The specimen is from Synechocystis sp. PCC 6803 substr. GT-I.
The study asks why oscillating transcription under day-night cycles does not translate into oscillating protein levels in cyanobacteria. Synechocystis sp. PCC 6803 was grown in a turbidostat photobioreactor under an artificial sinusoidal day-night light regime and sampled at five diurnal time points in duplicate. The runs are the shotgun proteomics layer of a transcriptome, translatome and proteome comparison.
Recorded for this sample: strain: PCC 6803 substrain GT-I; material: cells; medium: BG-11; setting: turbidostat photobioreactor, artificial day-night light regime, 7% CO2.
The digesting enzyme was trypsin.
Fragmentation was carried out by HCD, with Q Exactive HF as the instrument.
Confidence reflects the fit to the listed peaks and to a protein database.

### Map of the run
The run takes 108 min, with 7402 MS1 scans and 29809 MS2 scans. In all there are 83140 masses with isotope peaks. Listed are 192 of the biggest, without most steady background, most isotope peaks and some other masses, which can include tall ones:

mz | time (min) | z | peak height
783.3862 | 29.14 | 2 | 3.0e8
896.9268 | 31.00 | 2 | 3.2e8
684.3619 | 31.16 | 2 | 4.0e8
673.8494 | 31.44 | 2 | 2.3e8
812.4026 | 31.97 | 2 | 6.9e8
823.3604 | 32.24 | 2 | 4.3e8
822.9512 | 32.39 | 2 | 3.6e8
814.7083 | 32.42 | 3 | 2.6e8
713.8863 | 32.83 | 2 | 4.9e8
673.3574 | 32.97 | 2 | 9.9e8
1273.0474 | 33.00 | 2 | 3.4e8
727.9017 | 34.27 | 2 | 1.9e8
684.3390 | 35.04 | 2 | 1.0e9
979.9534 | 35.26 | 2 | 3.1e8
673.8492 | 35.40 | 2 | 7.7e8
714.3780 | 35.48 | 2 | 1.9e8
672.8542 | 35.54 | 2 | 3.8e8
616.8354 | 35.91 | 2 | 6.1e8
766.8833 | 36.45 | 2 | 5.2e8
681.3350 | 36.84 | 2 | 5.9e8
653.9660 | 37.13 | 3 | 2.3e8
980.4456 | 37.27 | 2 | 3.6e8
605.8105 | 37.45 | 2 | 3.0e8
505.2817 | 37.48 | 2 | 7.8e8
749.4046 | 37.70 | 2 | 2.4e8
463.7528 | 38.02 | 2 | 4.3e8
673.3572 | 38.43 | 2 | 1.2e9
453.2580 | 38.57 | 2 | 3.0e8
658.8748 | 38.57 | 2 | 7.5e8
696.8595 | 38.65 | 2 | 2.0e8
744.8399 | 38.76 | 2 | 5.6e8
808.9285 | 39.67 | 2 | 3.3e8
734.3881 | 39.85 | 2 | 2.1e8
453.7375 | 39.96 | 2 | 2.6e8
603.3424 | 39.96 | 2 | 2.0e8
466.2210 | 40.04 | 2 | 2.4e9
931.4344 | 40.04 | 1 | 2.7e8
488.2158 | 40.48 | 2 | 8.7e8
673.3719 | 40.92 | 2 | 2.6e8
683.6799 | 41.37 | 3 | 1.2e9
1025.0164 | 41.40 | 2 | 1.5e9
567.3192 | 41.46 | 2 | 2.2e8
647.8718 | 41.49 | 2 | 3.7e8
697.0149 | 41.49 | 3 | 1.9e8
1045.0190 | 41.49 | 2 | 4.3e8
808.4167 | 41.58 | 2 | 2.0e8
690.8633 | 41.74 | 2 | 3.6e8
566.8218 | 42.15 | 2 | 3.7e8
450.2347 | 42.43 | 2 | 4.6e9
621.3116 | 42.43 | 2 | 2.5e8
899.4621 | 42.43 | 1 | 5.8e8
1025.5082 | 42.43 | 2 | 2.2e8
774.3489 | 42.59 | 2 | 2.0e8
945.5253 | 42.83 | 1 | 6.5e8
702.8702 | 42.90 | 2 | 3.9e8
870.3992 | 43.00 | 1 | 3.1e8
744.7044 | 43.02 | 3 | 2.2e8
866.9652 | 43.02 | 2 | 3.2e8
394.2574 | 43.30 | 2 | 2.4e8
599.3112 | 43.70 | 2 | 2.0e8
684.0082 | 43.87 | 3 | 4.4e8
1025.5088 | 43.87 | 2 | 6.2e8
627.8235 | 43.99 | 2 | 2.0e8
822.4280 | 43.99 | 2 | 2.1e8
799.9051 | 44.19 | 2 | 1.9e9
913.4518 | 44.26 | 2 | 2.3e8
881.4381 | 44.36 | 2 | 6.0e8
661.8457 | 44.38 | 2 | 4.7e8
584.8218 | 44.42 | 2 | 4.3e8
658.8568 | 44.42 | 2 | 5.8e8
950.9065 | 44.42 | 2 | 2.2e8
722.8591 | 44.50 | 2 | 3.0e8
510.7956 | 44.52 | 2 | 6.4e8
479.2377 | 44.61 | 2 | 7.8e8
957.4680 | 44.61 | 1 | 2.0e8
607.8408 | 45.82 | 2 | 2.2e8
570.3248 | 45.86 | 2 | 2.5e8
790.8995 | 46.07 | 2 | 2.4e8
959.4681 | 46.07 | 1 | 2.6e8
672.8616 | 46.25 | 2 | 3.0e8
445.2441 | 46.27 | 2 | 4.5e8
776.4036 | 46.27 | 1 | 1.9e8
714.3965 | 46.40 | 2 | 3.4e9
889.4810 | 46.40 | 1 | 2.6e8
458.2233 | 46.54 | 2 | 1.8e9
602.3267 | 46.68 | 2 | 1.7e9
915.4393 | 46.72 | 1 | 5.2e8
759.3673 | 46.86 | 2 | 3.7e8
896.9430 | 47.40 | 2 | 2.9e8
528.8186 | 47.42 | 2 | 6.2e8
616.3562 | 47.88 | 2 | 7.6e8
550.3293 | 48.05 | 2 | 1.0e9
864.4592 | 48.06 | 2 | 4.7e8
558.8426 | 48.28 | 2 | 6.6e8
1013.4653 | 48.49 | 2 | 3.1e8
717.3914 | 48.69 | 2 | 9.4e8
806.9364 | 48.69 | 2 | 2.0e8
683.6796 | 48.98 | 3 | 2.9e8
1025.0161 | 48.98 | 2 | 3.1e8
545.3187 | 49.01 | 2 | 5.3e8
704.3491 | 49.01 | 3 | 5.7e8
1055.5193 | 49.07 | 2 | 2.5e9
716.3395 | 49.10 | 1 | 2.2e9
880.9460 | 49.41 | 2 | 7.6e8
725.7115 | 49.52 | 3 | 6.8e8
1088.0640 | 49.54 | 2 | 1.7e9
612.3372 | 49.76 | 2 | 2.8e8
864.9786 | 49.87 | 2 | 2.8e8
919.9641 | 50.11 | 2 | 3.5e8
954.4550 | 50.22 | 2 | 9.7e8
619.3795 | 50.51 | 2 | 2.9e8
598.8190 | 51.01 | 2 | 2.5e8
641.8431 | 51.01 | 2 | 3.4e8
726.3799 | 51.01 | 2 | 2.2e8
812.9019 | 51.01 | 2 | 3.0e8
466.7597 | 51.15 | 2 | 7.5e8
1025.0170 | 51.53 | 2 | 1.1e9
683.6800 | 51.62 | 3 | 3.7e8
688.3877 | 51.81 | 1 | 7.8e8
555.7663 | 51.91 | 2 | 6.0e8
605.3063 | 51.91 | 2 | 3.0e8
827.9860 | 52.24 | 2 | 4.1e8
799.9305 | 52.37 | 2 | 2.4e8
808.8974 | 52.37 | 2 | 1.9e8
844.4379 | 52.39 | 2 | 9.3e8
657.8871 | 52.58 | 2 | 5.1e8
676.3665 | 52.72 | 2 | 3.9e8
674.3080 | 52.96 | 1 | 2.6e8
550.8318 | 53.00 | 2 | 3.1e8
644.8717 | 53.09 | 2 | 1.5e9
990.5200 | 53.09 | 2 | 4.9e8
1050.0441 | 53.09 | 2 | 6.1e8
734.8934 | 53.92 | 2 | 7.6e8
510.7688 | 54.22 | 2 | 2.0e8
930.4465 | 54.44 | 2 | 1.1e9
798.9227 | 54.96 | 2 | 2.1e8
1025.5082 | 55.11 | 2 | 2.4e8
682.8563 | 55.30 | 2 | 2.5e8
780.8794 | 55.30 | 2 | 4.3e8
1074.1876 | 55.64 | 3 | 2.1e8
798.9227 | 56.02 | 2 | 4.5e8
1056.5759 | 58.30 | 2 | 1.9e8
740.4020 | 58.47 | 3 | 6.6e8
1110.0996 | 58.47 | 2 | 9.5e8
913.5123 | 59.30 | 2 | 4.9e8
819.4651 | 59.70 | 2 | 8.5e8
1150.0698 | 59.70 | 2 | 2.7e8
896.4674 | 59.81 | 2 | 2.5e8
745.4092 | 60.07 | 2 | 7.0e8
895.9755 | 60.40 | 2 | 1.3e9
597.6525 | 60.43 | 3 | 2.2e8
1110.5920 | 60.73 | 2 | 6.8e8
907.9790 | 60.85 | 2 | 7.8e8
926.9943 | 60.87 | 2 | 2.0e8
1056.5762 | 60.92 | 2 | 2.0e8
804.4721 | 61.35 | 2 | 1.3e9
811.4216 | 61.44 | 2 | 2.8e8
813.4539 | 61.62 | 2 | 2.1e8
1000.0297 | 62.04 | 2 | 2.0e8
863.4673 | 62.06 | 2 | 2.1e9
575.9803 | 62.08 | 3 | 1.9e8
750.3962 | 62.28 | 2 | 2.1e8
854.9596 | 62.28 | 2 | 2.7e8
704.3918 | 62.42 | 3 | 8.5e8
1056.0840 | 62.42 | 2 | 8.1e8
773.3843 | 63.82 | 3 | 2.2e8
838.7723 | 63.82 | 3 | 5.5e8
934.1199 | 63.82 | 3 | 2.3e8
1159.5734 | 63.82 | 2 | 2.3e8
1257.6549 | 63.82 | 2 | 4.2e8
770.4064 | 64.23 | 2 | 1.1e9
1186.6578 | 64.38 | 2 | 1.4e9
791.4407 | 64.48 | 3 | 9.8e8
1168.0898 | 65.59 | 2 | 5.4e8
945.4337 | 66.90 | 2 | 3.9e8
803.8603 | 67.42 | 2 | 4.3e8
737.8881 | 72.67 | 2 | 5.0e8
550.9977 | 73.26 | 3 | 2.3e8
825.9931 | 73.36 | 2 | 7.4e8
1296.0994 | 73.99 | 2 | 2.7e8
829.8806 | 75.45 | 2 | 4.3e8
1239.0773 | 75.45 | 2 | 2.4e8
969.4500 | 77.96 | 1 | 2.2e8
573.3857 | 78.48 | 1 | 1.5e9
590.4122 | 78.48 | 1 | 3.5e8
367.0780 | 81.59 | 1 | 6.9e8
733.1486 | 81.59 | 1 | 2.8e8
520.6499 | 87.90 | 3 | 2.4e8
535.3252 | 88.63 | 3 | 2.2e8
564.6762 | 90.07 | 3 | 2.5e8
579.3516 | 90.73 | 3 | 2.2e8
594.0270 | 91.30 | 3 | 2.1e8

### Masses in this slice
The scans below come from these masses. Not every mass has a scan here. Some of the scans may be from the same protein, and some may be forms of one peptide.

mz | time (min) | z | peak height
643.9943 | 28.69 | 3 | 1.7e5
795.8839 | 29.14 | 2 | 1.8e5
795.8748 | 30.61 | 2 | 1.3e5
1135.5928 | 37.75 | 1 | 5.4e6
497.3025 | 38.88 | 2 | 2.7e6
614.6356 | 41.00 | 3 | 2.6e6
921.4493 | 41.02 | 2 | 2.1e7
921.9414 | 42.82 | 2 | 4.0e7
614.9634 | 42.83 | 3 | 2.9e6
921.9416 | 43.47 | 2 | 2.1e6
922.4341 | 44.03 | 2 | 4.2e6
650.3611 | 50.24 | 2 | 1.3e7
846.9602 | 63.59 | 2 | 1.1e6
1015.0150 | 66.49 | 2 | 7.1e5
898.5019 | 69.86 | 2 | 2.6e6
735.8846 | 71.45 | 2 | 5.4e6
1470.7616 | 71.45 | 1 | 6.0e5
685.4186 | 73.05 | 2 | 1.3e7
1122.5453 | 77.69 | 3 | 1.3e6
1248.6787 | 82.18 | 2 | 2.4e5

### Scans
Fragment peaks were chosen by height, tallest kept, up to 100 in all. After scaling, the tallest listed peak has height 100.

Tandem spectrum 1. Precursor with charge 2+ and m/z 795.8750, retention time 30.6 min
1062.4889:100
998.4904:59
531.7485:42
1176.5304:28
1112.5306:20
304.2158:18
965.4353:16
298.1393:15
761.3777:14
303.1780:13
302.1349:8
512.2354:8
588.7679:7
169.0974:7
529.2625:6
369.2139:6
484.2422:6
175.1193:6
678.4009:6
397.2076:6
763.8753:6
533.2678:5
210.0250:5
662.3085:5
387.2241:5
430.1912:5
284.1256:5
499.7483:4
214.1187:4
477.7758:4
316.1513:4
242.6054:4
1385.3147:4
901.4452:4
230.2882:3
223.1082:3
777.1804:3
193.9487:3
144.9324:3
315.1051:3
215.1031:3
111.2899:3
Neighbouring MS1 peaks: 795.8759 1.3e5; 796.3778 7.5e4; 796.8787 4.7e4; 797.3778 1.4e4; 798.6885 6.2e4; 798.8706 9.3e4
Peak annotations: 175.1193 y1+ +R | 303.1780 y3+ +GA | 533.2678 y5+ +TE | 662.3085 y6+ +E | 761.3777 y7+ +V | 965.4353 y9+ +GM(ox) | 1062.4889 y10+ +P | 531.7485 y10++ | 1176.5304 y11+ +N | 588.7679 y11++ | 215.1031 b2+ +VN(deam) | 302.1349 b3+ +S | 529.2625 b5+ +IN | 998.4904 y10-CH4SO+ | 499.7483 y10-CH4SO++ | 1112.5306 y11-CH4SO+ | 284.1256 b3-H2O+ | 397.2076 b4-H2O+ | 512.2354 b5-NH3+ | 763.8753 precursor-CH4SO++ | 298.1393 internal-N(deam)SI-H2O | 316.1513 internal-N(deam)SI | 430.1912 internal-N(deam)SIN
Interpretation: VN(deam)SINPGM(ox)VETEGAR
Confidence in the match: 0.95

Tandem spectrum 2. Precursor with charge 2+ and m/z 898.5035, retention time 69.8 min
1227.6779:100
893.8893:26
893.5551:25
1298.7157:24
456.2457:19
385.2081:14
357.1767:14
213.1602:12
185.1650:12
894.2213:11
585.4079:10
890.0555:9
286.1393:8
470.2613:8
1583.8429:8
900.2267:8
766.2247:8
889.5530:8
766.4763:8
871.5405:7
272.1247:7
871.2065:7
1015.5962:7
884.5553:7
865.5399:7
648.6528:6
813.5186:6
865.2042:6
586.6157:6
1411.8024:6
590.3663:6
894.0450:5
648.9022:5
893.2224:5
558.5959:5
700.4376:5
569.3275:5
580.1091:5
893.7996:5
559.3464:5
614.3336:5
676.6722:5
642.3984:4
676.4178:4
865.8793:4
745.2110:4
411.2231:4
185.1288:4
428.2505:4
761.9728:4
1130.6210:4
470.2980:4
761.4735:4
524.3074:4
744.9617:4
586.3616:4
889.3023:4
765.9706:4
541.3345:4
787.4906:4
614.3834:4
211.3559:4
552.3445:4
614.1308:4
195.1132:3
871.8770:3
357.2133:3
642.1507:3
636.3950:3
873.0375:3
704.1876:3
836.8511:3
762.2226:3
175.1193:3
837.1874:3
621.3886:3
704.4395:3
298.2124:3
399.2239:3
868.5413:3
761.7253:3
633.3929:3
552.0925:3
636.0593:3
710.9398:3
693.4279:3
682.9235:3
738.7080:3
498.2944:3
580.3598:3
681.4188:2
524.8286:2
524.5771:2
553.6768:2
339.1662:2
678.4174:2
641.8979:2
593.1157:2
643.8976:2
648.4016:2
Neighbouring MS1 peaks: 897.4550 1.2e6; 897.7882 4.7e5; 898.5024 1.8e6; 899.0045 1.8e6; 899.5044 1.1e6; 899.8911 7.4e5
Peak annotations: 175.1193 y1+ +R | 585.4079 y5+ | 700.4376 y6+ +D | 813.5186 y7+ +L | 884.5553 y8+ +A | 1015.5962 y9+ +M | 1130.6210 y10+ +D | 1227.6779 y11+ +P | 614.3336 y11++ | 1298.7157 y12+ +A | 1411.8024 y13+ +L | 1583.8429 y15+ +GD | 213.1602 b2+ +IV | 385.2081 b4+ +GD | 498.2944 b5+ +L | 569.3275 b6+ +A | 185.1650 a2+ | 357.2133 a4+ | 470.2980 a5+ | 541.3345 a6+ | 272.1247 internal-VGD | 286.1393 internal-GDL | 298.2124 internal-LAL | 357.1767 internal-GDLA
Interpretation: IVGDLAPDMALDLALLR
Confidence in the match: 0.99

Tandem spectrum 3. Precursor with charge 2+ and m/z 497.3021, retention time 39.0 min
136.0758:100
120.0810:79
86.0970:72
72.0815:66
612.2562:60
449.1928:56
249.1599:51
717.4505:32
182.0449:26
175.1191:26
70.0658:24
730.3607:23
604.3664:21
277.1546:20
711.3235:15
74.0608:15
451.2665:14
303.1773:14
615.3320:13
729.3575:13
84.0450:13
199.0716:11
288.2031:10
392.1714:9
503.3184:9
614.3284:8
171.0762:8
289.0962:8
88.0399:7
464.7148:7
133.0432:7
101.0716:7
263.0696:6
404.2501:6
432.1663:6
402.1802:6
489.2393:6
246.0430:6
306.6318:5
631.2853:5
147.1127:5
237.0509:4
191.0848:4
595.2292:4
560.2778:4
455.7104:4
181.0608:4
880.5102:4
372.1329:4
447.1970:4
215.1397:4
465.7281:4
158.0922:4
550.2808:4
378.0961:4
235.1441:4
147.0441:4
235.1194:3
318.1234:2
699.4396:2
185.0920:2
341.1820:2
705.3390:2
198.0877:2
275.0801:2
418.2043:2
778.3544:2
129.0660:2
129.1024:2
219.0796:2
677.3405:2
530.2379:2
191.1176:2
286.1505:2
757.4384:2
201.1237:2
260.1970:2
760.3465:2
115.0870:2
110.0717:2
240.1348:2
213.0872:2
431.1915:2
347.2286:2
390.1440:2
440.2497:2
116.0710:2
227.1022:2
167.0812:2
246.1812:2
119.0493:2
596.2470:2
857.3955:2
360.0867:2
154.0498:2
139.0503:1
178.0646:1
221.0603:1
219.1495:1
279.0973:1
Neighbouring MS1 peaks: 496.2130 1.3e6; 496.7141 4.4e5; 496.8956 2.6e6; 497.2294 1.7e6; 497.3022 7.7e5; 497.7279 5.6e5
Peak annotations: 147.1127 y1+ +K | 246.1812 y2+ +V | 347.2286 y3+ +T | 404.2501 y4+ +G | 503.3184 y5+ +V | 604.3664 y6+ +T | 717.4505 y7+ +I | 880.5102 y8+ +Y | 277.1546 b2+ +LY | 129.1024 y1-H2O+ | 699.4396 y7-H2O+ | 249.1599 a2+ | 72.0815 immonium V | 74.0608 immonium T | 86.0970 immonium L/I | 136.0758 immonium Y
Interpretation: LYITVGTVK
Confidence in the match: 0.99
Likely also present: DM(ox)DYYLR, 2+, precursor 496.21. Ions: 175.1191 y1+ | 263.0696 b2+ | 288.2031 y2+ | 378.0961 b3+ | 451.2665 y3+ | 614.3284 y4+ | 729.3575 y5+

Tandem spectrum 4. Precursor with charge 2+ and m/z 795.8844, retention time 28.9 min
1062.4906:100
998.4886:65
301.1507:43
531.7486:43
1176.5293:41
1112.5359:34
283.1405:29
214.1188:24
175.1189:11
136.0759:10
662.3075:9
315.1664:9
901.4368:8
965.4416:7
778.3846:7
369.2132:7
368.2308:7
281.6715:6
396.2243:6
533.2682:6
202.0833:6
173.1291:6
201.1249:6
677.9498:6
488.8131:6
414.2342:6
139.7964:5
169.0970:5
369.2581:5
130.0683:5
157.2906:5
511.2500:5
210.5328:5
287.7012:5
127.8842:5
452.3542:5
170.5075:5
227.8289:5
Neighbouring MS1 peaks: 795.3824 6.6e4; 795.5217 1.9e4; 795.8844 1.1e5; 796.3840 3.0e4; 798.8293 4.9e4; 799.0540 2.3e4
Peak annotations: 175.1189 y1+ +R | 533.2682 y5+ | 662.3075 y6+ +E | 965.4416 y9+ +GM(ox)V | 1062.4906 y10+ +P | 531.7486 y10++ | 1176.5293 y11+ +N | 214.1188 b2+ +VN | 301.1507 b3+ +S | 414.2342 b4+ +I | 901.4368 y9-CH4SO+ | 998.4886 y10-CH4SO+ | 1112.5359 y11-CH4SO+ | 283.1405 b3-H2O+ | 396.2243 b4-H2O+ | 511.2500 b5-NH3+ | 173.1291 internal-SI-CO | 201.1249 internal-SI | 202.0833 internal-NS | 315.1664 internal-NSI
Interpretation: VNSINPGM(ox)VETEGAR with an M+1 precursor
Confidence in the match: 0.98

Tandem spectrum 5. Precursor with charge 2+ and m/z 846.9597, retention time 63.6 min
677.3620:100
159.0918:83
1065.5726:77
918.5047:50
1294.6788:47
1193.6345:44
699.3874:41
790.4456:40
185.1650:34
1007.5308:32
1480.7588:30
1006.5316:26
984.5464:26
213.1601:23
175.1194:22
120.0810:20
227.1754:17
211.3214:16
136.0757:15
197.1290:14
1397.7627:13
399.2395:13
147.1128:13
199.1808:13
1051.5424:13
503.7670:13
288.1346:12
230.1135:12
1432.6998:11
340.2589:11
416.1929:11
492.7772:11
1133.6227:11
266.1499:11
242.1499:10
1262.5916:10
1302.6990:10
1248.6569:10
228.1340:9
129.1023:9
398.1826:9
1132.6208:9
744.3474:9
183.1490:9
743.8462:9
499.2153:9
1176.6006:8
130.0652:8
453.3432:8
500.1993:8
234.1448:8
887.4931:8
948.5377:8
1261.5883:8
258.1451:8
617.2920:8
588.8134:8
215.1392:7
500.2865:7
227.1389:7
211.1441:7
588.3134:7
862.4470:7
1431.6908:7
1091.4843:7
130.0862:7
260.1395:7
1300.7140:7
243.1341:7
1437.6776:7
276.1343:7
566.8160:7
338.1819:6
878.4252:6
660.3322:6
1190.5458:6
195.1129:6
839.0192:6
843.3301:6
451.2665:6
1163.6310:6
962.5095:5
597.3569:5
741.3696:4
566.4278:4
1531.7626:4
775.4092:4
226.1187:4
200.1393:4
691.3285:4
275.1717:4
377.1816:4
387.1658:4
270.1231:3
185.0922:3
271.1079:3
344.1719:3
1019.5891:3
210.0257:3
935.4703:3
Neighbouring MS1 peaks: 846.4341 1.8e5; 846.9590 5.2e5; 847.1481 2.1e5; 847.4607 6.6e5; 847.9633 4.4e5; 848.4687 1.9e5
Peak annotations: 175.1194 y1+ +R | 338.1819 y2+ +Y | 451.2665 y3+ +L | 677.3620 y5+ +PE | 790.4456 y6+ +L | 918.5047 y7+ +Q | 1065.5726 y8+ +F | 1193.6345 y9+ +Q | 1294.6788 y10+ +T | 1480.7588 y11+ +W | 213.1601 b2+ +LV | 399.2395 b3+ +W | 500.2865 b4+ +T | 775.4092 b6+ +QF | 660.3322 y5-NH3+ | 1176.6006 y9-NH3+ | 588.3134 y9-H2O++ | 185.1650 a2+ | 183.1490 internal-LP-CO | 211.1441 internal-LP | 215.1392 internal-EL-CO | 230.1135 internal-TQ | 242.1499 internal-QL | 243.1341 internal-EL | 260.1395 internal-WT-CO | 270.1231 internal-WT-H2O | 276.1343 internal-QF | 288.1346 internal-WT | 377.1816 internal-TQF | 398.1826 internal-WTQ-H2O | 416.1929 internal-WTQ | 120.0810 immonium F | 136.0757 immonium Y | 159.0918 immonium W | 588.8134 y9-H2O++ isotope
Interpretation: LVWTQFQLPELYR
Confidence in the match: 0.99

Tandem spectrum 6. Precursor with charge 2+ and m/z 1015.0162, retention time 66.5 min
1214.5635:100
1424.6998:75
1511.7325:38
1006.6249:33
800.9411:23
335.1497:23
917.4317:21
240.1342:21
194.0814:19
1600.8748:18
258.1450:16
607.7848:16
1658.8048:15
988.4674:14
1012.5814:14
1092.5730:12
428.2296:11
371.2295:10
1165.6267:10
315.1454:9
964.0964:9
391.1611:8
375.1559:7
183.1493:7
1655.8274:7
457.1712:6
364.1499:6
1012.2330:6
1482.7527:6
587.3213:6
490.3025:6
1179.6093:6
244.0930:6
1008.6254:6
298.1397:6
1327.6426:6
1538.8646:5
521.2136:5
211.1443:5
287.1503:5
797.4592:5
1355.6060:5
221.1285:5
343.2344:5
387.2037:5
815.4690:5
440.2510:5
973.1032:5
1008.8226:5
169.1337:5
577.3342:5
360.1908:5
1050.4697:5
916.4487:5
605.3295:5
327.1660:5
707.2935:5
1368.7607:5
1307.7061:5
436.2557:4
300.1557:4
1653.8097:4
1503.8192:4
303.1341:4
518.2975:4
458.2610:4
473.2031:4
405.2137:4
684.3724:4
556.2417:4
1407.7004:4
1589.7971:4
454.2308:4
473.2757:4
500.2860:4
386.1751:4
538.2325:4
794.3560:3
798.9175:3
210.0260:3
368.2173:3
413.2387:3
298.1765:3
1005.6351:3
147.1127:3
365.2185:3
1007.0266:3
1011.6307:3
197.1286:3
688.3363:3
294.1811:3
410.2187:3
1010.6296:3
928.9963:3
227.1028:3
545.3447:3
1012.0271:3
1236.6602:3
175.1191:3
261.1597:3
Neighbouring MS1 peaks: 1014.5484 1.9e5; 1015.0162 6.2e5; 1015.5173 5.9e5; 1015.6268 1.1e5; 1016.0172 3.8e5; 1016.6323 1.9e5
Peak annotations: 175.1191 y1+ +R | 335.1497 y2+ +C(cam) | 521.2136 y4+ +AD | 707.2935 y5+ +W | 917.4317 y7+ +PL | 988.4674 y8+ +A | 1214.5635 y10+ +PE | 607.7848 y10++ | 1327.6426 y11+ +I | 1424.6998 y12+ +P | 1511.7325 y13+ +S | 1658.8048 y14+ +F | 258.1450 b3+ +GSL | 371.2295 b4+ +L | 518.2975 b5+ +F | 605.3295 b6+ +S | 815.4690 b8+ +PI | 240.1342 b3-H2O+ | 500.2860 b5-H2O+ | 587.3213 b6-H2O+ | 684.3724 b7-H2O+ | 797.4592 b8-H2O+ | 343.2344 a4+ | 490.3025 a5+ | 577.3342 a6+ | 183.1493 internal-PI-CO | 211.1443 internal-PI | 227.1028 internal-PE | 261.1597 internal-LF | 298.1397 internal-PEA | 298.1765 internal-SPI
Interpretation: GSLLFSPIPEAPLWADC(cam)R
Confidence in the match: 0.99

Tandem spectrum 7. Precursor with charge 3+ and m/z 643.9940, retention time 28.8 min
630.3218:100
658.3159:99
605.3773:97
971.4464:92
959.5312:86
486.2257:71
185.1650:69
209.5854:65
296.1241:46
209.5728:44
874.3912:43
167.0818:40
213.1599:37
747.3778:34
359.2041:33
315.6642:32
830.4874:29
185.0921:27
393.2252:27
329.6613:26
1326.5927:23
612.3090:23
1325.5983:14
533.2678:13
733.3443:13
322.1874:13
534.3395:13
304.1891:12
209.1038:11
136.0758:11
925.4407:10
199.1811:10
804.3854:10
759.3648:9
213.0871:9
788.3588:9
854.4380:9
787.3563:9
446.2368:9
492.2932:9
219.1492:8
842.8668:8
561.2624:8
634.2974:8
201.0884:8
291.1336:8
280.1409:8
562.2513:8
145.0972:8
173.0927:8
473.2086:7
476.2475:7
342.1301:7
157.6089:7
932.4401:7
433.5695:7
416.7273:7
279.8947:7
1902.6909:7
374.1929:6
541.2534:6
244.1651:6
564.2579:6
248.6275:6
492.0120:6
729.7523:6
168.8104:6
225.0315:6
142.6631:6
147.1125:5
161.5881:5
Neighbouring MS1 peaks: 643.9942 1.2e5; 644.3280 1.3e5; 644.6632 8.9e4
Peak annotations: 359.2041 y3+ +PSR | 446.2368 y4+ +S | 533.2678 y5+ +S | 630.3218 y6+ +P | 315.6642 y6++ | 759.3648 y7+ +E | 874.3912 y8+ +S(fo) | 971.4464 y9+ +P | 486.2257 y9++ | 1325.5983 y13+ | 213.1599 b2+ +IV | 534.3395 b5+ +LAH | 605.3773 b6+ +A | 830.4874 b9+ +PGA | 959.5312 b10+ +E | 612.3090 y6-H2O+ | 185.1650 a2+ | 167.0818 internal-PS-H2O | 173.0927 internal-AE-CO | 185.0921 internal-PS | 201.0884 internal-AE | 209.1038 internal-AH | 213.0871 internal-PS(fo) | 280.1409 internal-AHA | 322.1874 internal-LAH | 342.1301 internal-EPS(fo) | 393.2252 internal-LAHA
Interpretation: IVLAHAPGAEPS(fo)EPSSPSR
Confidence in the match: 0.85

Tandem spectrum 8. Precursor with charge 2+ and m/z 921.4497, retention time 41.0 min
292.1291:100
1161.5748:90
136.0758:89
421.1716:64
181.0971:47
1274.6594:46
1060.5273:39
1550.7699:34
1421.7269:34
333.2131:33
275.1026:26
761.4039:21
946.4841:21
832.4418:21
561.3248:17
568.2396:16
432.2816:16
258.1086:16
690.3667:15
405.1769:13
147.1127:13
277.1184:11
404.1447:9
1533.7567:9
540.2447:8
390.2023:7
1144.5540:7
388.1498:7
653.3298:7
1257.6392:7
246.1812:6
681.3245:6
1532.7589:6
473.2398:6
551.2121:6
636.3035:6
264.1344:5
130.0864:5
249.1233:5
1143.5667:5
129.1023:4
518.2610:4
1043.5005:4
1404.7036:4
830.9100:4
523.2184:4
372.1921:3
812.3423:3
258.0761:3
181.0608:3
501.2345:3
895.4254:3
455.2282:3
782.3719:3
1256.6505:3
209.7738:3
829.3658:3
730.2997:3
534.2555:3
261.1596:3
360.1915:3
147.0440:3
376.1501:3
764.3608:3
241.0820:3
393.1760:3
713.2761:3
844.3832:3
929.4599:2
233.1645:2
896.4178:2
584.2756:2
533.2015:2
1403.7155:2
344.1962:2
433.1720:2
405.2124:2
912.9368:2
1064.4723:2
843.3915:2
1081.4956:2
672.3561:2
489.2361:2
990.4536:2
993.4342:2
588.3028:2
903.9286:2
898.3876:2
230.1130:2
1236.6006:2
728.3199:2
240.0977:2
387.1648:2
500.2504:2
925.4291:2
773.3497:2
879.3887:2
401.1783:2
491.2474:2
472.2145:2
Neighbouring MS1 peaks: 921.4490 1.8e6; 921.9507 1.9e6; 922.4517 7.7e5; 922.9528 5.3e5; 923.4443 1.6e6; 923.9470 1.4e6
Peak annotations: 147.1127 y1+ +K | 246.1812 y2+ +V | 333.2131 y3+ +S | 432.2816 y4+ +V | 561.3248 y5+ +E | 690.3667 y6+ +E | 761.4039 y7+ +A | 832.4418 y8+ +A | 946.4841 y9+ +N | 1060.5273 y10+ +N | 1161.5748 y11+ +T | 1274.6594 y12+ +L | 1421.7269 y13+ +F | 1550.7699 y14+ +E | 292.1291 b2+ +YQ | 421.1716 b3+ +E | 568.2396 b4+ +F | 681.3245 b5+ +L | 782.3719 b6+ +T | 896.4178 b7+ +N | 1081.4956 b9+ +NA | 129.1023 y1-H2O+ | 130.0864 y1-NH3+ | 672.3561 y6-H2O+ | 929.4599 y9-NH3+ | 1043.5005 y10-NH3+ | 1143.5667 y11-H2O+ | 1144.5540 y11-NH3+ | 1256.6505 y12-H2O+ | 1257.6392 y12-NH3+ | 1403.7155 y13-H2O+ | 1404.7036 y13-NH3+ | 1532.7589 y14-H2O+ | 1533.7567 y14-NH3+ | 830.9100 y15-H2O++ | 275.1026 b2-NH3+ | 404.1447 b3-NH3+ | 551.2121 b4-NH3+ | 764.3608 b6-H2O+ | 879.3887 b7-NH3+ | 993.4342 b8-NH3+ | 1064.4723 b9-NH3+ | 264.1344 a2+ | 393.1760 a3+ | 540.2447 a4+ | 653.3298 a5+ | 912.9368 precursor-NH3++ | 230.1130 internal-QE-CO | 233.1645 internal-FL-CO | 240.0977 internal-QE-H2O | 249.1233 internal-EF-CO | 258.1086 internal-QE | 261.1596 internal-FL | 277.1184 internal-EF | 372.1921 internal-EFL-H2O | 387.1648 internal-QEF-H2O | 390.2023 internal-EFL | 401.1783 internal-TNNA | 405.1769 internal-QEF | 491.2474 internal-EFLT | 518.2610 internal-QEFL | 136.0758 immonium Y
Interpretation: YQEFLTNNAAEEVSVK
Confidence in the match: 0.99

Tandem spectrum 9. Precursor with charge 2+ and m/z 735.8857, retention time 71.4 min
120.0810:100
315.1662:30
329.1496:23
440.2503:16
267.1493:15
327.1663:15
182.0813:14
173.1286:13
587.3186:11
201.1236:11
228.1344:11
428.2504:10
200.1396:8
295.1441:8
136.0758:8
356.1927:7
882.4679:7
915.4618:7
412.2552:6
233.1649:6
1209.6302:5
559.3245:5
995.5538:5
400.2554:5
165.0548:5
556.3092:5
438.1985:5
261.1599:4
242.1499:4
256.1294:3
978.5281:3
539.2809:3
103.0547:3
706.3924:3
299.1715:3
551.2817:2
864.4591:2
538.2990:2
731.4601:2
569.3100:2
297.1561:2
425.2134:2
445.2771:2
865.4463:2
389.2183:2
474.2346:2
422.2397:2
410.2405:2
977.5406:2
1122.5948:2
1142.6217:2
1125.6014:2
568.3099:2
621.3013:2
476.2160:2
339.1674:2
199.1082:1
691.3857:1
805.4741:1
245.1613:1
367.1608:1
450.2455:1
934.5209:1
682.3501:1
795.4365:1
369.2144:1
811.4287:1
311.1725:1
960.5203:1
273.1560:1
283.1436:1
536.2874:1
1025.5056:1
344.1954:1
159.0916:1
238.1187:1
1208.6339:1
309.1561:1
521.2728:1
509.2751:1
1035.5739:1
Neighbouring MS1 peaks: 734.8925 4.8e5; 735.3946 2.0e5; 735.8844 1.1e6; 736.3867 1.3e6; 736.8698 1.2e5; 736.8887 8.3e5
Peak annotations: 182.0813 y1+ +Y | 329.1496 y2+ +F | 476.2160 y3+ +F | 915.4618 y8+ | 201.1236 b2+ +SI | 315.1662 b3+ +N | 428.2504 b4+ +L | 556.3092 b5+ +Q | 811.4287 b8+ +PTG | 882.4679 b9+ +A | 995.5538 b10+ +I | 1142.6217 b11+ +F | 1025.5056 y9-H2O+ | 297.1561 b3-H2O+ | 410.2405 b4-H2O+ | 538.2990 b5-H2O+ | 539.2809 b5-NH3+ | 864.4591 b9-H2O+ | 865.4463 b9-NH3+ | 977.5406 b10-H2O+ | 978.5281 b10-NH3+ | 1125.6014 b11-NH3+ | 173.1286 a2+ | 400.2554 a4+ | 199.1082 internal-PT | 200.1396 internal-IN-CO | 228.1344 internal-IN | 233.1649 internal-IF-CO | 238.1187 internal-PTG-H2O | 242.1499 internal-LQ | 256.1294 internal-PTG | 261.1599 internal-IF | 267.1493 internal-FF-CO | 295.1441 internal-FF | 309.1561 internal-QPT-H2O | 327.1663 internal-QPT | 356.1927 internal-NLQ | 389.2183 internal-GAIF | 440.2503 internal-LQPT | 587.3186 internal-PTGAIF | 120.0810 immonium F | 136.0758 immonium Y
Interpretation: SINLQPTGAIFFY
Confidence in the match: 0.99

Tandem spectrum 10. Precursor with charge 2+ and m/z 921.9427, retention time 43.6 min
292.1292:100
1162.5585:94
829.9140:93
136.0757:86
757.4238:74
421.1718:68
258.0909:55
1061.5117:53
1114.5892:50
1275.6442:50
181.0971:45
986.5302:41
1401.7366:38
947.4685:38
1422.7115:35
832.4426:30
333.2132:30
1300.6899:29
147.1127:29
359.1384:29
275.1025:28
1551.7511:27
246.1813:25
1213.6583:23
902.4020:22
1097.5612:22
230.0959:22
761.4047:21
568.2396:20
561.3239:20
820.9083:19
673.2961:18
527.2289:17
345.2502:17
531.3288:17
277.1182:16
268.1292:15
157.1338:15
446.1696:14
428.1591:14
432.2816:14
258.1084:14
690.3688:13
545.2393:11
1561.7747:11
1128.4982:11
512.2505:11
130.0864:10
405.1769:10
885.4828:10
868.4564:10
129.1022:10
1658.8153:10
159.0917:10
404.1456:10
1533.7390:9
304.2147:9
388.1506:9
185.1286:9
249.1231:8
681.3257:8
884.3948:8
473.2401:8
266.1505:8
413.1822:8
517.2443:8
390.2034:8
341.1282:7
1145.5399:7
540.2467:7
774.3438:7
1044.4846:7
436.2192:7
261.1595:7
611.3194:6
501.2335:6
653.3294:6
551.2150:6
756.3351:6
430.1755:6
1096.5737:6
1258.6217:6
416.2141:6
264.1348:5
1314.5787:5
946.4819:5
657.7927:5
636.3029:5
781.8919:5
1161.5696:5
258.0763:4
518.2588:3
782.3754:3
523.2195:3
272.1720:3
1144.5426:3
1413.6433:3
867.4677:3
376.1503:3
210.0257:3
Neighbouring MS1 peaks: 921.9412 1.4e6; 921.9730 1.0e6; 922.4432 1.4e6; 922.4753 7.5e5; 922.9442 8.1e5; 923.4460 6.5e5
Relative to scan 8, this peptide measures about 0.99 Da heavier. Shared peaks include that scan's y1+, y2+, y3+, y4+, y5+, y6+, y7+ and y8+. Shifted by that mass: that scan's y9+ to 947.4685, y10+ to 1061.5117, y11+ to 1162.5585, y12+ to 1275.6442, y13+ to 1422.7115.
Peak annotations: 147.1127 y1+ +K | 246.1813 y2+ +V | 333.2132 y3+ +S | 432.2816 y4+ +V | 561.3239 y5+ +E | 690.3688 y6+ +E | 761.4047 y7+ +A | 832.4426 y8+ +A | 947.4685 y9+ +N(deam) | 1061.5117 y10+ +N | 1162.5585 y11+ +T | 1275.6442 y12+ +L | 1422.7115 y13+ +F | 1551.7511 y14+ +E | 292.1292 b2+ +YQ | 421.1718 b3+ +E | 568.2396 b4+ +F | 681.3257 b5+ +L | 782.3754 b6+ +T | 129.1022 y1-H2O+ | 130.0864 y1-NH3+ | 1044.4846 y10-NH3+ | 1144.5426 y11-H2O+ | 1145.5399 y11-NH3+ | 1258.6217 y12-NH3+ | 1533.7390 y14-H2O+ | 275.1025 b2-NH3+ | 404.1456 b3-NH3+ | 551.2150 b4-NH3+ | 264.1348 a2+ | 540.2467 a4+ | 653.3294 a5+ | 249.1231 internal-EF-CO | 258.1084 internal-QE | 261.1595 internal-FL | 277.1182 internal-EF | 390.2034 internal-EFL | 405.1769 internal-QEF | 518.2588 internal-QEFL | 136.0757 immonium Y
Interpretation: YQEFLTNN(deam)AAEEVSVK
Confidence in the match: 0.90
Runners-up: YQEFLTN(deam)NAAEEVSVK 0.05
Positional isomers that this scan does not fully resolve.

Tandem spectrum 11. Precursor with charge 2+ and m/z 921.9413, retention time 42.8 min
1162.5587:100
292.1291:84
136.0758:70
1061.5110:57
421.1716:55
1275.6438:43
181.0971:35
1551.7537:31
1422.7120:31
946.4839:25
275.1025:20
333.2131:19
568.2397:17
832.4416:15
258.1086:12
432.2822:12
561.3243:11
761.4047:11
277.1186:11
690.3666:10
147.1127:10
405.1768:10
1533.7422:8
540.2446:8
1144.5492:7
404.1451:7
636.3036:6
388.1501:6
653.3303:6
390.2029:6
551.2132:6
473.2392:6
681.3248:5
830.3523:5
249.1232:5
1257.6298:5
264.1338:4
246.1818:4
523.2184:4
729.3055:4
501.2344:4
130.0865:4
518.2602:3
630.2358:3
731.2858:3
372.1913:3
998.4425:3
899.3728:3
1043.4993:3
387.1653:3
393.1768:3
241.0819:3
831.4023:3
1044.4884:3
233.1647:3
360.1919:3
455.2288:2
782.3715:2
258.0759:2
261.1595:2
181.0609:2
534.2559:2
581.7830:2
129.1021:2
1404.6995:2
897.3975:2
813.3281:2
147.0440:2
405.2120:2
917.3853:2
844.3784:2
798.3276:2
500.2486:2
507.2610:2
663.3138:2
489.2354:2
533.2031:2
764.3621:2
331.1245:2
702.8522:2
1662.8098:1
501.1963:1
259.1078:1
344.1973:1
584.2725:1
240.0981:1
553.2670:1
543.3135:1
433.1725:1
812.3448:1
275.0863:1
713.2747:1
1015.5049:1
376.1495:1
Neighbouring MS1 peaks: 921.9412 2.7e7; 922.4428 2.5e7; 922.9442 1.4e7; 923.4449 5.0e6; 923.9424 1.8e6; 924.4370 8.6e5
Same precursor as scan 10. A modification may sit on another residue here, which would move the fragments between the two sites. The peaks in common include scan 10's y6+, y7+, y8+, y10+, y11+, y12+, y13+ and y14+.
Peak annotations: 147.1127 y1+ +K | 246.1818 y2+ +V | 333.2131 y3+ +S | 432.2822 y4+ +V | 561.3243 y5+ +E | 690.3666 y6+ +E | 761.4047 y7+ +A | 832.4416 y8+ +A | 946.4839 y9+ +N | 1061.5110 y10+ +N(deam) | 1162.5587 y11+ +T | 581.7830 y11++ | 1275.6438 y12+ +L | 1422.7120 y13+ +F | 1551.7537 y14+ +E | 292.1291 b2+ +YQ | 421.1716 b3+ +E | 568.2397 b4+ +F | 681.3248 b5+ +L | 782.3715 b6+ +T | 897.3975 b7+ +N(deam) | 129.1021 y1-H2O+ | 130.0865 y1-NH3+ | 543.3135 y5-H2O+ | 1043.4993 y10-H2O+ | 1044.4884 y10-NH3+ | 1144.5492 y11-H2O+ | 1257.6298 y12-H2O+ | 1404.6995 y13-H2O+ | 702.8522 y13-H2O++ | 1533.7422 y14-H2O+ | 831.4023 y15-H2O++ | 275.1025 b2-NH3+ | 404.1451 b3-NH3+ | 551.2132 b4-NH3+ | 663.3138 b5-H2O+ | 764.3621 b6-H2O+ | 264.1338 a2+ | 393.1768 a3+ | 540.2446 a4+ | 653.3303 a5+ | 233.1647 internal-FL-CO | 240.0981 internal-QE-H2O | 249.1232 internal-EF-CO | 258.1086 internal-QE | 259.1078 internal-EF-H2O | 261.1595 internal-FL | 277.1186 internal-EF | 331.1245 internal-TN(deam)N | 372.1913 internal-EFL-H2O | 387.1653 internal-QEF-H2O | 390.2029 internal-EFL | 405.1768 internal-QEF | 518.2602 internal-QEFL | 136.0758 immonium Y
Interpretation: YQEFLTN(deam)NAAEEVSVK
Confidence in the match: 0.99

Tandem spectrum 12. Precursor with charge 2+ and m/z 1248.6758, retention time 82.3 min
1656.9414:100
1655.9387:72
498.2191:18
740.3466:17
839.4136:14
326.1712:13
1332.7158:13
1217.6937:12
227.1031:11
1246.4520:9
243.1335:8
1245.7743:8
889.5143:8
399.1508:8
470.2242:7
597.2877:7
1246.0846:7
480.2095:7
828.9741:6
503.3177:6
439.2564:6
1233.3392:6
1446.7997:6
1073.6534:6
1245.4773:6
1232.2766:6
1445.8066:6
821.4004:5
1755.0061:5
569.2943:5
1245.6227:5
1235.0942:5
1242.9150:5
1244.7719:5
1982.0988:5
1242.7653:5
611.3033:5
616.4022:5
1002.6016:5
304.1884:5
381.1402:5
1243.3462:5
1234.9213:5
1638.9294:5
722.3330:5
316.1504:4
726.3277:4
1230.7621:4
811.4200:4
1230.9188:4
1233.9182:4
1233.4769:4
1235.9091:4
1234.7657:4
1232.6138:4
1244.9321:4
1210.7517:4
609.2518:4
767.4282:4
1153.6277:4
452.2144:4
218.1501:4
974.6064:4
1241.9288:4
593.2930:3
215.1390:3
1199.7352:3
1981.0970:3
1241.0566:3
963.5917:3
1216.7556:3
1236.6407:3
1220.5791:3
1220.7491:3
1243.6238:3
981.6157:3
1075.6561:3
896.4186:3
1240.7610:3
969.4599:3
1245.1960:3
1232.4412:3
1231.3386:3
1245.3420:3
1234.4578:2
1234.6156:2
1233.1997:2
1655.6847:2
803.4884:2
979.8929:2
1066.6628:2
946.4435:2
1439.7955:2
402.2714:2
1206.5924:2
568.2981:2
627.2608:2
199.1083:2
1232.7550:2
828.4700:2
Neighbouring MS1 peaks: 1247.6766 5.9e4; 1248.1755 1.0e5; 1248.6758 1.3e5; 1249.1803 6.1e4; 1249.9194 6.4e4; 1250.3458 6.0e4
Peak annotations: 218.1501 y2+ +AK | 402.2714 y4+ +AI | 503.3177 y5+ +T | 616.4022 y6+ +L | 889.5143 y8+ +SW | 1002.6016 y9+ +L | 1217.6937 y12+ +GSA | 1332.7158 y13+ +D | 1445.8066 y14+ +L | 1655.9387 y16+ +PL | 828.4700 y16++ | 1755.0061 y17+ +V | 1981.0970 y19+ +PE | 243.1335 b2+ +IE | 611.3033 b6+ | 740.3466 b7+ +E | 839.4136 b8+ +V | 593.2930 b6-H2O+ | 722.3330 b7-H2O+ | 821.4004 b8-H2O+ | 215.1390 a2+ | 811.4200 a8+ | 326.1712 internal-PEV | 399.1508 internal-N(deam)GPE | 439.2564 internal-EVPL | 828.9741 y16++ isotope | 1446.7997 y14+ isotope | 1656.9414 y16+ isotope | 1982.0988 y19+ isotope
Interpretation: IEVN(deam)GPEVPLLDGSALSWLTAIAK with an M+2 precursor
Confidence in the match: 0.90

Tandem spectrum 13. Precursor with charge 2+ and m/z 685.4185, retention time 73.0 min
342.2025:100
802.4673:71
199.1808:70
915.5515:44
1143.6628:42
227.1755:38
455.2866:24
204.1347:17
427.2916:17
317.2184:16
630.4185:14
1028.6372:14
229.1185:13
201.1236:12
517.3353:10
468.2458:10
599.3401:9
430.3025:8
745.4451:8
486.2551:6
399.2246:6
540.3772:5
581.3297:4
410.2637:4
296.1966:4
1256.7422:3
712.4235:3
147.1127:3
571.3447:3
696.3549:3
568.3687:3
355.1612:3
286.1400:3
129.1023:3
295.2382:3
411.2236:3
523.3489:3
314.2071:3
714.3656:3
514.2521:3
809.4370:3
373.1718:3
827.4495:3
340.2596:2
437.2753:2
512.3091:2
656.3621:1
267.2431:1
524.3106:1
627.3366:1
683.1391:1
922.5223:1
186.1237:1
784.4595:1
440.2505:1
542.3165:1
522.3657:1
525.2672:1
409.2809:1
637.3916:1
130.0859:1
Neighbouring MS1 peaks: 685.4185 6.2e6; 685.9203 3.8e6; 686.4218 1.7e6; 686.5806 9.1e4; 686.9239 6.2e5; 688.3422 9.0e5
Peak annotations: 147.1127 y1+ +K | 204.1347 y2+ +G | 317.2184 y3+ +L | 430.3025 y4+ +L | 517.3353 y5+ +S | 630.4185 y6+ +L | 745.4451 y7+ +D | 802.4673 y8+ +G | 915.5515 y9+ +L | 1028.6372 y10+ +L | 1143.6628 y11+ +D | 1256.7422 y12+ +L | 227.1755 b2+ +LL | 342.2025 b3+ +D | 455.2866 b4+ +L | 568.3687 b5+ +L | 129.1023 y1-H2O+ | 130.0859 y1-NH3+ | 186.1237 y2-H2O+ | 784.4595 y8-H2O+ | 437.2753 b4-H2O+ | 922.5223 b9-H2O+ | 199.1808 a2+ | 314.2071 a3+ | 427.2916 a4+ | 540.3772 a5+ | 201.1236 internal-LS | 229.1185 internal-LD | 286.1400 internal-LGD | 373.1718 internal-GDLS | 399.2246 internal-DLLG
Interpretation: LLDLLGDLSLLGK
Confidence in the match: 0.99

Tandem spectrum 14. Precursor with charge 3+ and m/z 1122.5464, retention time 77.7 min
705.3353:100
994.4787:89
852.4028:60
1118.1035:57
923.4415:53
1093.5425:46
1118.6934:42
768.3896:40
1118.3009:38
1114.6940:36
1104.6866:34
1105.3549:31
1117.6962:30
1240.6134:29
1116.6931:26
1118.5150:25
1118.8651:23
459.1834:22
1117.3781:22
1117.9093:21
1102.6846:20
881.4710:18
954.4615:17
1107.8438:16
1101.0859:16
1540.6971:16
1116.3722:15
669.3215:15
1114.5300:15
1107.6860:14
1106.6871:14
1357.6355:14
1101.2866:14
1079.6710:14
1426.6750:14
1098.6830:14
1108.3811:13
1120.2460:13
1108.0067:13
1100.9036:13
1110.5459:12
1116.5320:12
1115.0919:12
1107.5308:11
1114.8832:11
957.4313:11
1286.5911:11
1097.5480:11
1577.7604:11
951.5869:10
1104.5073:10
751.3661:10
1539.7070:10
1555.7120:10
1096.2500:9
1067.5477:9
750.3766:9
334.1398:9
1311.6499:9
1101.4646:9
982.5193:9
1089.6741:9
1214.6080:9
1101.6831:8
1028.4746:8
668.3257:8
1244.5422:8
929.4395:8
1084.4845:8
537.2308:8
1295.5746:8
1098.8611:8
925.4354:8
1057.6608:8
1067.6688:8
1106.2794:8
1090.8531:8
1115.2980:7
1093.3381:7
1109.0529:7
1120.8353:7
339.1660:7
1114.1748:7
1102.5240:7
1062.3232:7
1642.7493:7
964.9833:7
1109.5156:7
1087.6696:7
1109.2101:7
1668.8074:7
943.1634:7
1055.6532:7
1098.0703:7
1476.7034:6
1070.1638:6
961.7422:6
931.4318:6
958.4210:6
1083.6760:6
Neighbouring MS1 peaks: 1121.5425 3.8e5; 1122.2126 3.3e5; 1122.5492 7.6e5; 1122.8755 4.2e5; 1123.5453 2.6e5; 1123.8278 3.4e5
Peak annotations: 705.3353 y6+ | 852.4028 y7+ +F | 923.4415 y8+ +A | 994.4787 y9+ +A | 1093.5425 y10+ +V | 1240.6134 y11+ +F | 1311.6499 y12+ +A | 1426.6750 y13+ +D | 1555.7120 y14+ +E | 1668.8074 y15+ +L | 459.1834 b4+ | 669.3215 b6+ +PI | 768.3896 b7+ +V | 881.4710 b8+ +I | 982.5193 b9+ +T | 1097.5480 b10+ +D | 750.3766 b7-H2O+ | 751.3661 b7-NH3+ | 1116.5320 precursor-NH3+++ | 334.1398 internal-DAF
Interpretation: SQDQPIVITDPLTC(cam)QLEDAFVAAFPC(cam)ATTR with an M+1 precursor
Confidence in the match: 0.99

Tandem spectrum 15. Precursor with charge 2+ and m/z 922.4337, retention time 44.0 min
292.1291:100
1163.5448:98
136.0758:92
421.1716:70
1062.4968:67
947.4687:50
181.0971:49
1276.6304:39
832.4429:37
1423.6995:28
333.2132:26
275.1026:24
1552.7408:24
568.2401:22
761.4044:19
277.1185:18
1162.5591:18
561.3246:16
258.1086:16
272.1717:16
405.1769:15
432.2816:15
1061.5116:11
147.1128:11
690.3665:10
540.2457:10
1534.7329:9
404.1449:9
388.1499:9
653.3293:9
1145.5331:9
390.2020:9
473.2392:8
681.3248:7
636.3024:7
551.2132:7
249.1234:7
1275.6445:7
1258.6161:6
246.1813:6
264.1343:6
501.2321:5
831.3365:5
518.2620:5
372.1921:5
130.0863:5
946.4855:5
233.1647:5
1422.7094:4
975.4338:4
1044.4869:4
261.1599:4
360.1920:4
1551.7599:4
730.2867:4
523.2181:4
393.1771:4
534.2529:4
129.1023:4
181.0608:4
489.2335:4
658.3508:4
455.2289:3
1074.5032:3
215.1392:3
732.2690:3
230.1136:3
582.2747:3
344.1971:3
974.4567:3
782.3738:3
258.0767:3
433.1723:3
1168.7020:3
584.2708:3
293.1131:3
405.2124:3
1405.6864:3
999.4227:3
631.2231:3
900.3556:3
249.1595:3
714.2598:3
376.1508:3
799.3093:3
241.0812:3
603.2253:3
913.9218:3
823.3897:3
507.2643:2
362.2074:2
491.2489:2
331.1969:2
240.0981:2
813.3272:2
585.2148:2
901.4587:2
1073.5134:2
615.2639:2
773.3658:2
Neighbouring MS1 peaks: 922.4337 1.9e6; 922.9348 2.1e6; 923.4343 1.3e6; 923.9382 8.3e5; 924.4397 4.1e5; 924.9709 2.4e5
Relative to scan 10, this peptide measures about 0.98 Da heavier. The peaks in common include that scan's y2+, y3+, y4+, y5+, y6+, y7+, y8+ and y9+. Shifted by that mass: that scan's y10+ to 1062.4968, y11+ to 1163.5448, y12+ to 1276.6304, y13+ to 1423.6995, y14+ to 1552.7408.
Peak annotations: 147.1128 y1+ +K | 246.1813 y2+ +V | 333.2132 y3+ +S | 432.2816 y4+ +V | 561.3246 y5+ +E | 690.3665 y6+ +E | 761.4044 y7+ +A | 832.4429 y8+ +A | 947.4687 y9+ +N(deam) | 1062.4968 y10+ +N(deam) | 1163.5448 y11+ +T | 582.2747 y11++ | 1276.6304 y12+ +L | 1423.6995 y13+ +F | 1552.7408 y14+ +E | 292.1291 b2+ +YQ | 421.1716 b3+ +E | 568.2401 b4+ +F | 681.3248 b5+ +L | 782.3738 b6+ +T | 129.1023 y1-H2O+ | 130.0863 y1-NH3+ | 1044.4869 y10-H2O+ | 1145.5331 y11-H2O+ | 1258.6161 y12-H2O+ | 1405.6864 y13-H2O+ | 1534.7329 y14-H2O+ | 275.1026 b2-NH3+ | 404.1449 b3-NH3+ | 551.2132 b4-NH3+ | 264.1343 a2+ | 393.1771 a3+ | 540.2457 a4+ | 653.3293 a5+ | 913.9218 precursor-NH3++ | 215.1392 internal-LT | 230.1136 internal-QE-CO | 233.1647 internal-FL-CO | 240.0981 internal-QE-H2O | 249.1234 internal-EF-CO | 258.1086 internal-QE | 261.1599 internal-FL | 277.1185 internal-EF | 344.1971 internal-FLT-H2O | 362.2074 internal-FLT | 372.1921 internal-EFL-H2O | 390.2020 internal-EFL | 405.1769 internal-QEF | 491.2489 internal-EFLT | 518.2620 internal-QEFL | 136.0758 immonium Y
Interpretation: YQEFLTN(deam)N(deam)AAEEVSVK
Confidence in the match: 0.99

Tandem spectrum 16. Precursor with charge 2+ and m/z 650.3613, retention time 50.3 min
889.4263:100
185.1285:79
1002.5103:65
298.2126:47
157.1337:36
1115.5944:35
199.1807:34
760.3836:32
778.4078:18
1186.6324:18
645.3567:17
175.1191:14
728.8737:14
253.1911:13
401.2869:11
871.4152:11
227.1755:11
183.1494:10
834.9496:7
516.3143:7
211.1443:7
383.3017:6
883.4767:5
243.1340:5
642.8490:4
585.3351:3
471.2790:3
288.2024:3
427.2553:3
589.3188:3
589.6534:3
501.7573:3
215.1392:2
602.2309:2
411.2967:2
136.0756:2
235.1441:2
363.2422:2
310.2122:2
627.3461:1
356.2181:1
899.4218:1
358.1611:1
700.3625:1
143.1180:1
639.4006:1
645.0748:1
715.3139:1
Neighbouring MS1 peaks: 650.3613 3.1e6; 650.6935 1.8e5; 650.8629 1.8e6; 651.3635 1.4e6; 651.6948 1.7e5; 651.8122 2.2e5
Peak annotations: 175.1191 y1+ +R | 288.2024 y2+ +I | 401.2869 y3+ +L | 516.3143 y4+ +D | 645.3567 y5+ +E | 760.3836 y6+ +D | 889.4263 y7+ +E | 1002.5103 y8+ +I | 501.7573 y8++ | 1115.5944 y9+ +L | 1186.6324 y10+ +A | 185.1285 b2+ +IA | 298.2126 b3+ +L | 411.2967 b4+ +I | 627.3461 y5-H2O+ | 871.4152 y7-H2O+ | 157.1337 a2+ | 383.3017 a4+ | 199.1807 internal-LI-CO | 215.1392 internal-IE-CO | 227.1755 internal-LI | 243.1340 internal-IE | 356.2181 internal-LIE | 358.1611 internal-IED | 427.2553 internal-ALIE
Interpretation: IALIEDEDLIR
Confidence in the match: 0.99

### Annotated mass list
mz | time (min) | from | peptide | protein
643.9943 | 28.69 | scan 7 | IVLAHAPGAEPS(fo)EPSSPSR | NarL subfamily (P74298)
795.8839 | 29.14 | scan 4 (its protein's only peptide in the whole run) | VNSINPGM(ox)VETEGAR with an M+1 precursor | Sll5079 protein (Q6ZEQ1) (rests on one peptide)
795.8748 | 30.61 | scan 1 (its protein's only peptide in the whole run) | VN(deam)SINPGM(ox)VETEGAR | Sll5079 protein (Q6ZEQ1) (rests on one peptide)
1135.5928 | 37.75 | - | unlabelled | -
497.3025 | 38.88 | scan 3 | LYITVGTVK | NarL subfamily (P74298)
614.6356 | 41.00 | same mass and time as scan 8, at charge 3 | YQEFLTNNAAEEVSVK | rpsF
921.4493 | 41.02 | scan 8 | YQEFLTNNAAEEVSVK | rpsF
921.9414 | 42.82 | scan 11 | YQEFLTN(deam)NAAEEVSVK | rpsF
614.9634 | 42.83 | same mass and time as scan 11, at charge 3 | YQEFLTN(deam)NAAEEVSVK | rpsF
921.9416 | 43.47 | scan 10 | YQEFLTNN(deam)AAEEVSVK (site uncertain) | rpsF
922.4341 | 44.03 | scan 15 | YQEFLTN(deam)N(deam)AAEEVSVK | rpsF
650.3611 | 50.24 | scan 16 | IALIEDEDLIR | NarL subfamily (P74298)
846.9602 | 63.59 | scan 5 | LVWTQFQLPELYR | rfbW
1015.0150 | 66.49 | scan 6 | GSLLFSPIPEAPLWADC(cam)R | rfbW
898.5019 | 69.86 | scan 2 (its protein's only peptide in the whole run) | IVGDLAPDMALDLALLR | Slr5058 protein (Q6ZES2) (rests on one peptide)
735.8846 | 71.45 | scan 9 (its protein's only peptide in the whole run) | SINLQPTGAIFFY | Sll0293 protein (Q55547) (rests on one peptide)
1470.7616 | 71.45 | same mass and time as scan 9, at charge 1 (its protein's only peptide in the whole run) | SINLQPTGAIFFY | Sll0293 protein (Q55547) (rests on one peptide)
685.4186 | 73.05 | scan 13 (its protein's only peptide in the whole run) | LLDLLGDLSLLGK | lpxC (rests on one peptide)
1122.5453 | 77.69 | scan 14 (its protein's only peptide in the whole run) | SQDQPIVITDPLTC(cam)QLEDAFVAAFPC(cam)ATTR with an M+1 precursor | lpxC (rests on one peptide)
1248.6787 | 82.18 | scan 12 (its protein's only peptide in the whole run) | IEVN(deam)GPEVPLLDGSALSWLTAIAK with an M+2 precursor | lpxC (rests on one peptide)

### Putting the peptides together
- Scans 3, 7 and 16: 3 peptides of NarL subfamily (sll0921, P74298). These scans cover residues 6-16, 136-154 and 185-193 of its 222 residues.
- Scans 5 and 6: 2 peptides of Mannosyl transferase (rfbW, Q55745). These scans cover residues 69-81 and 85-102 of its 365 residues.
- Scans 12, 13 and 14: 3 peptides of UDP-3-O-acyl-N-acetylglucosamine deacetylase (lpxC, P72988). These scans cover residues 91-114, 124-153 and 236-248 of its 276 residues.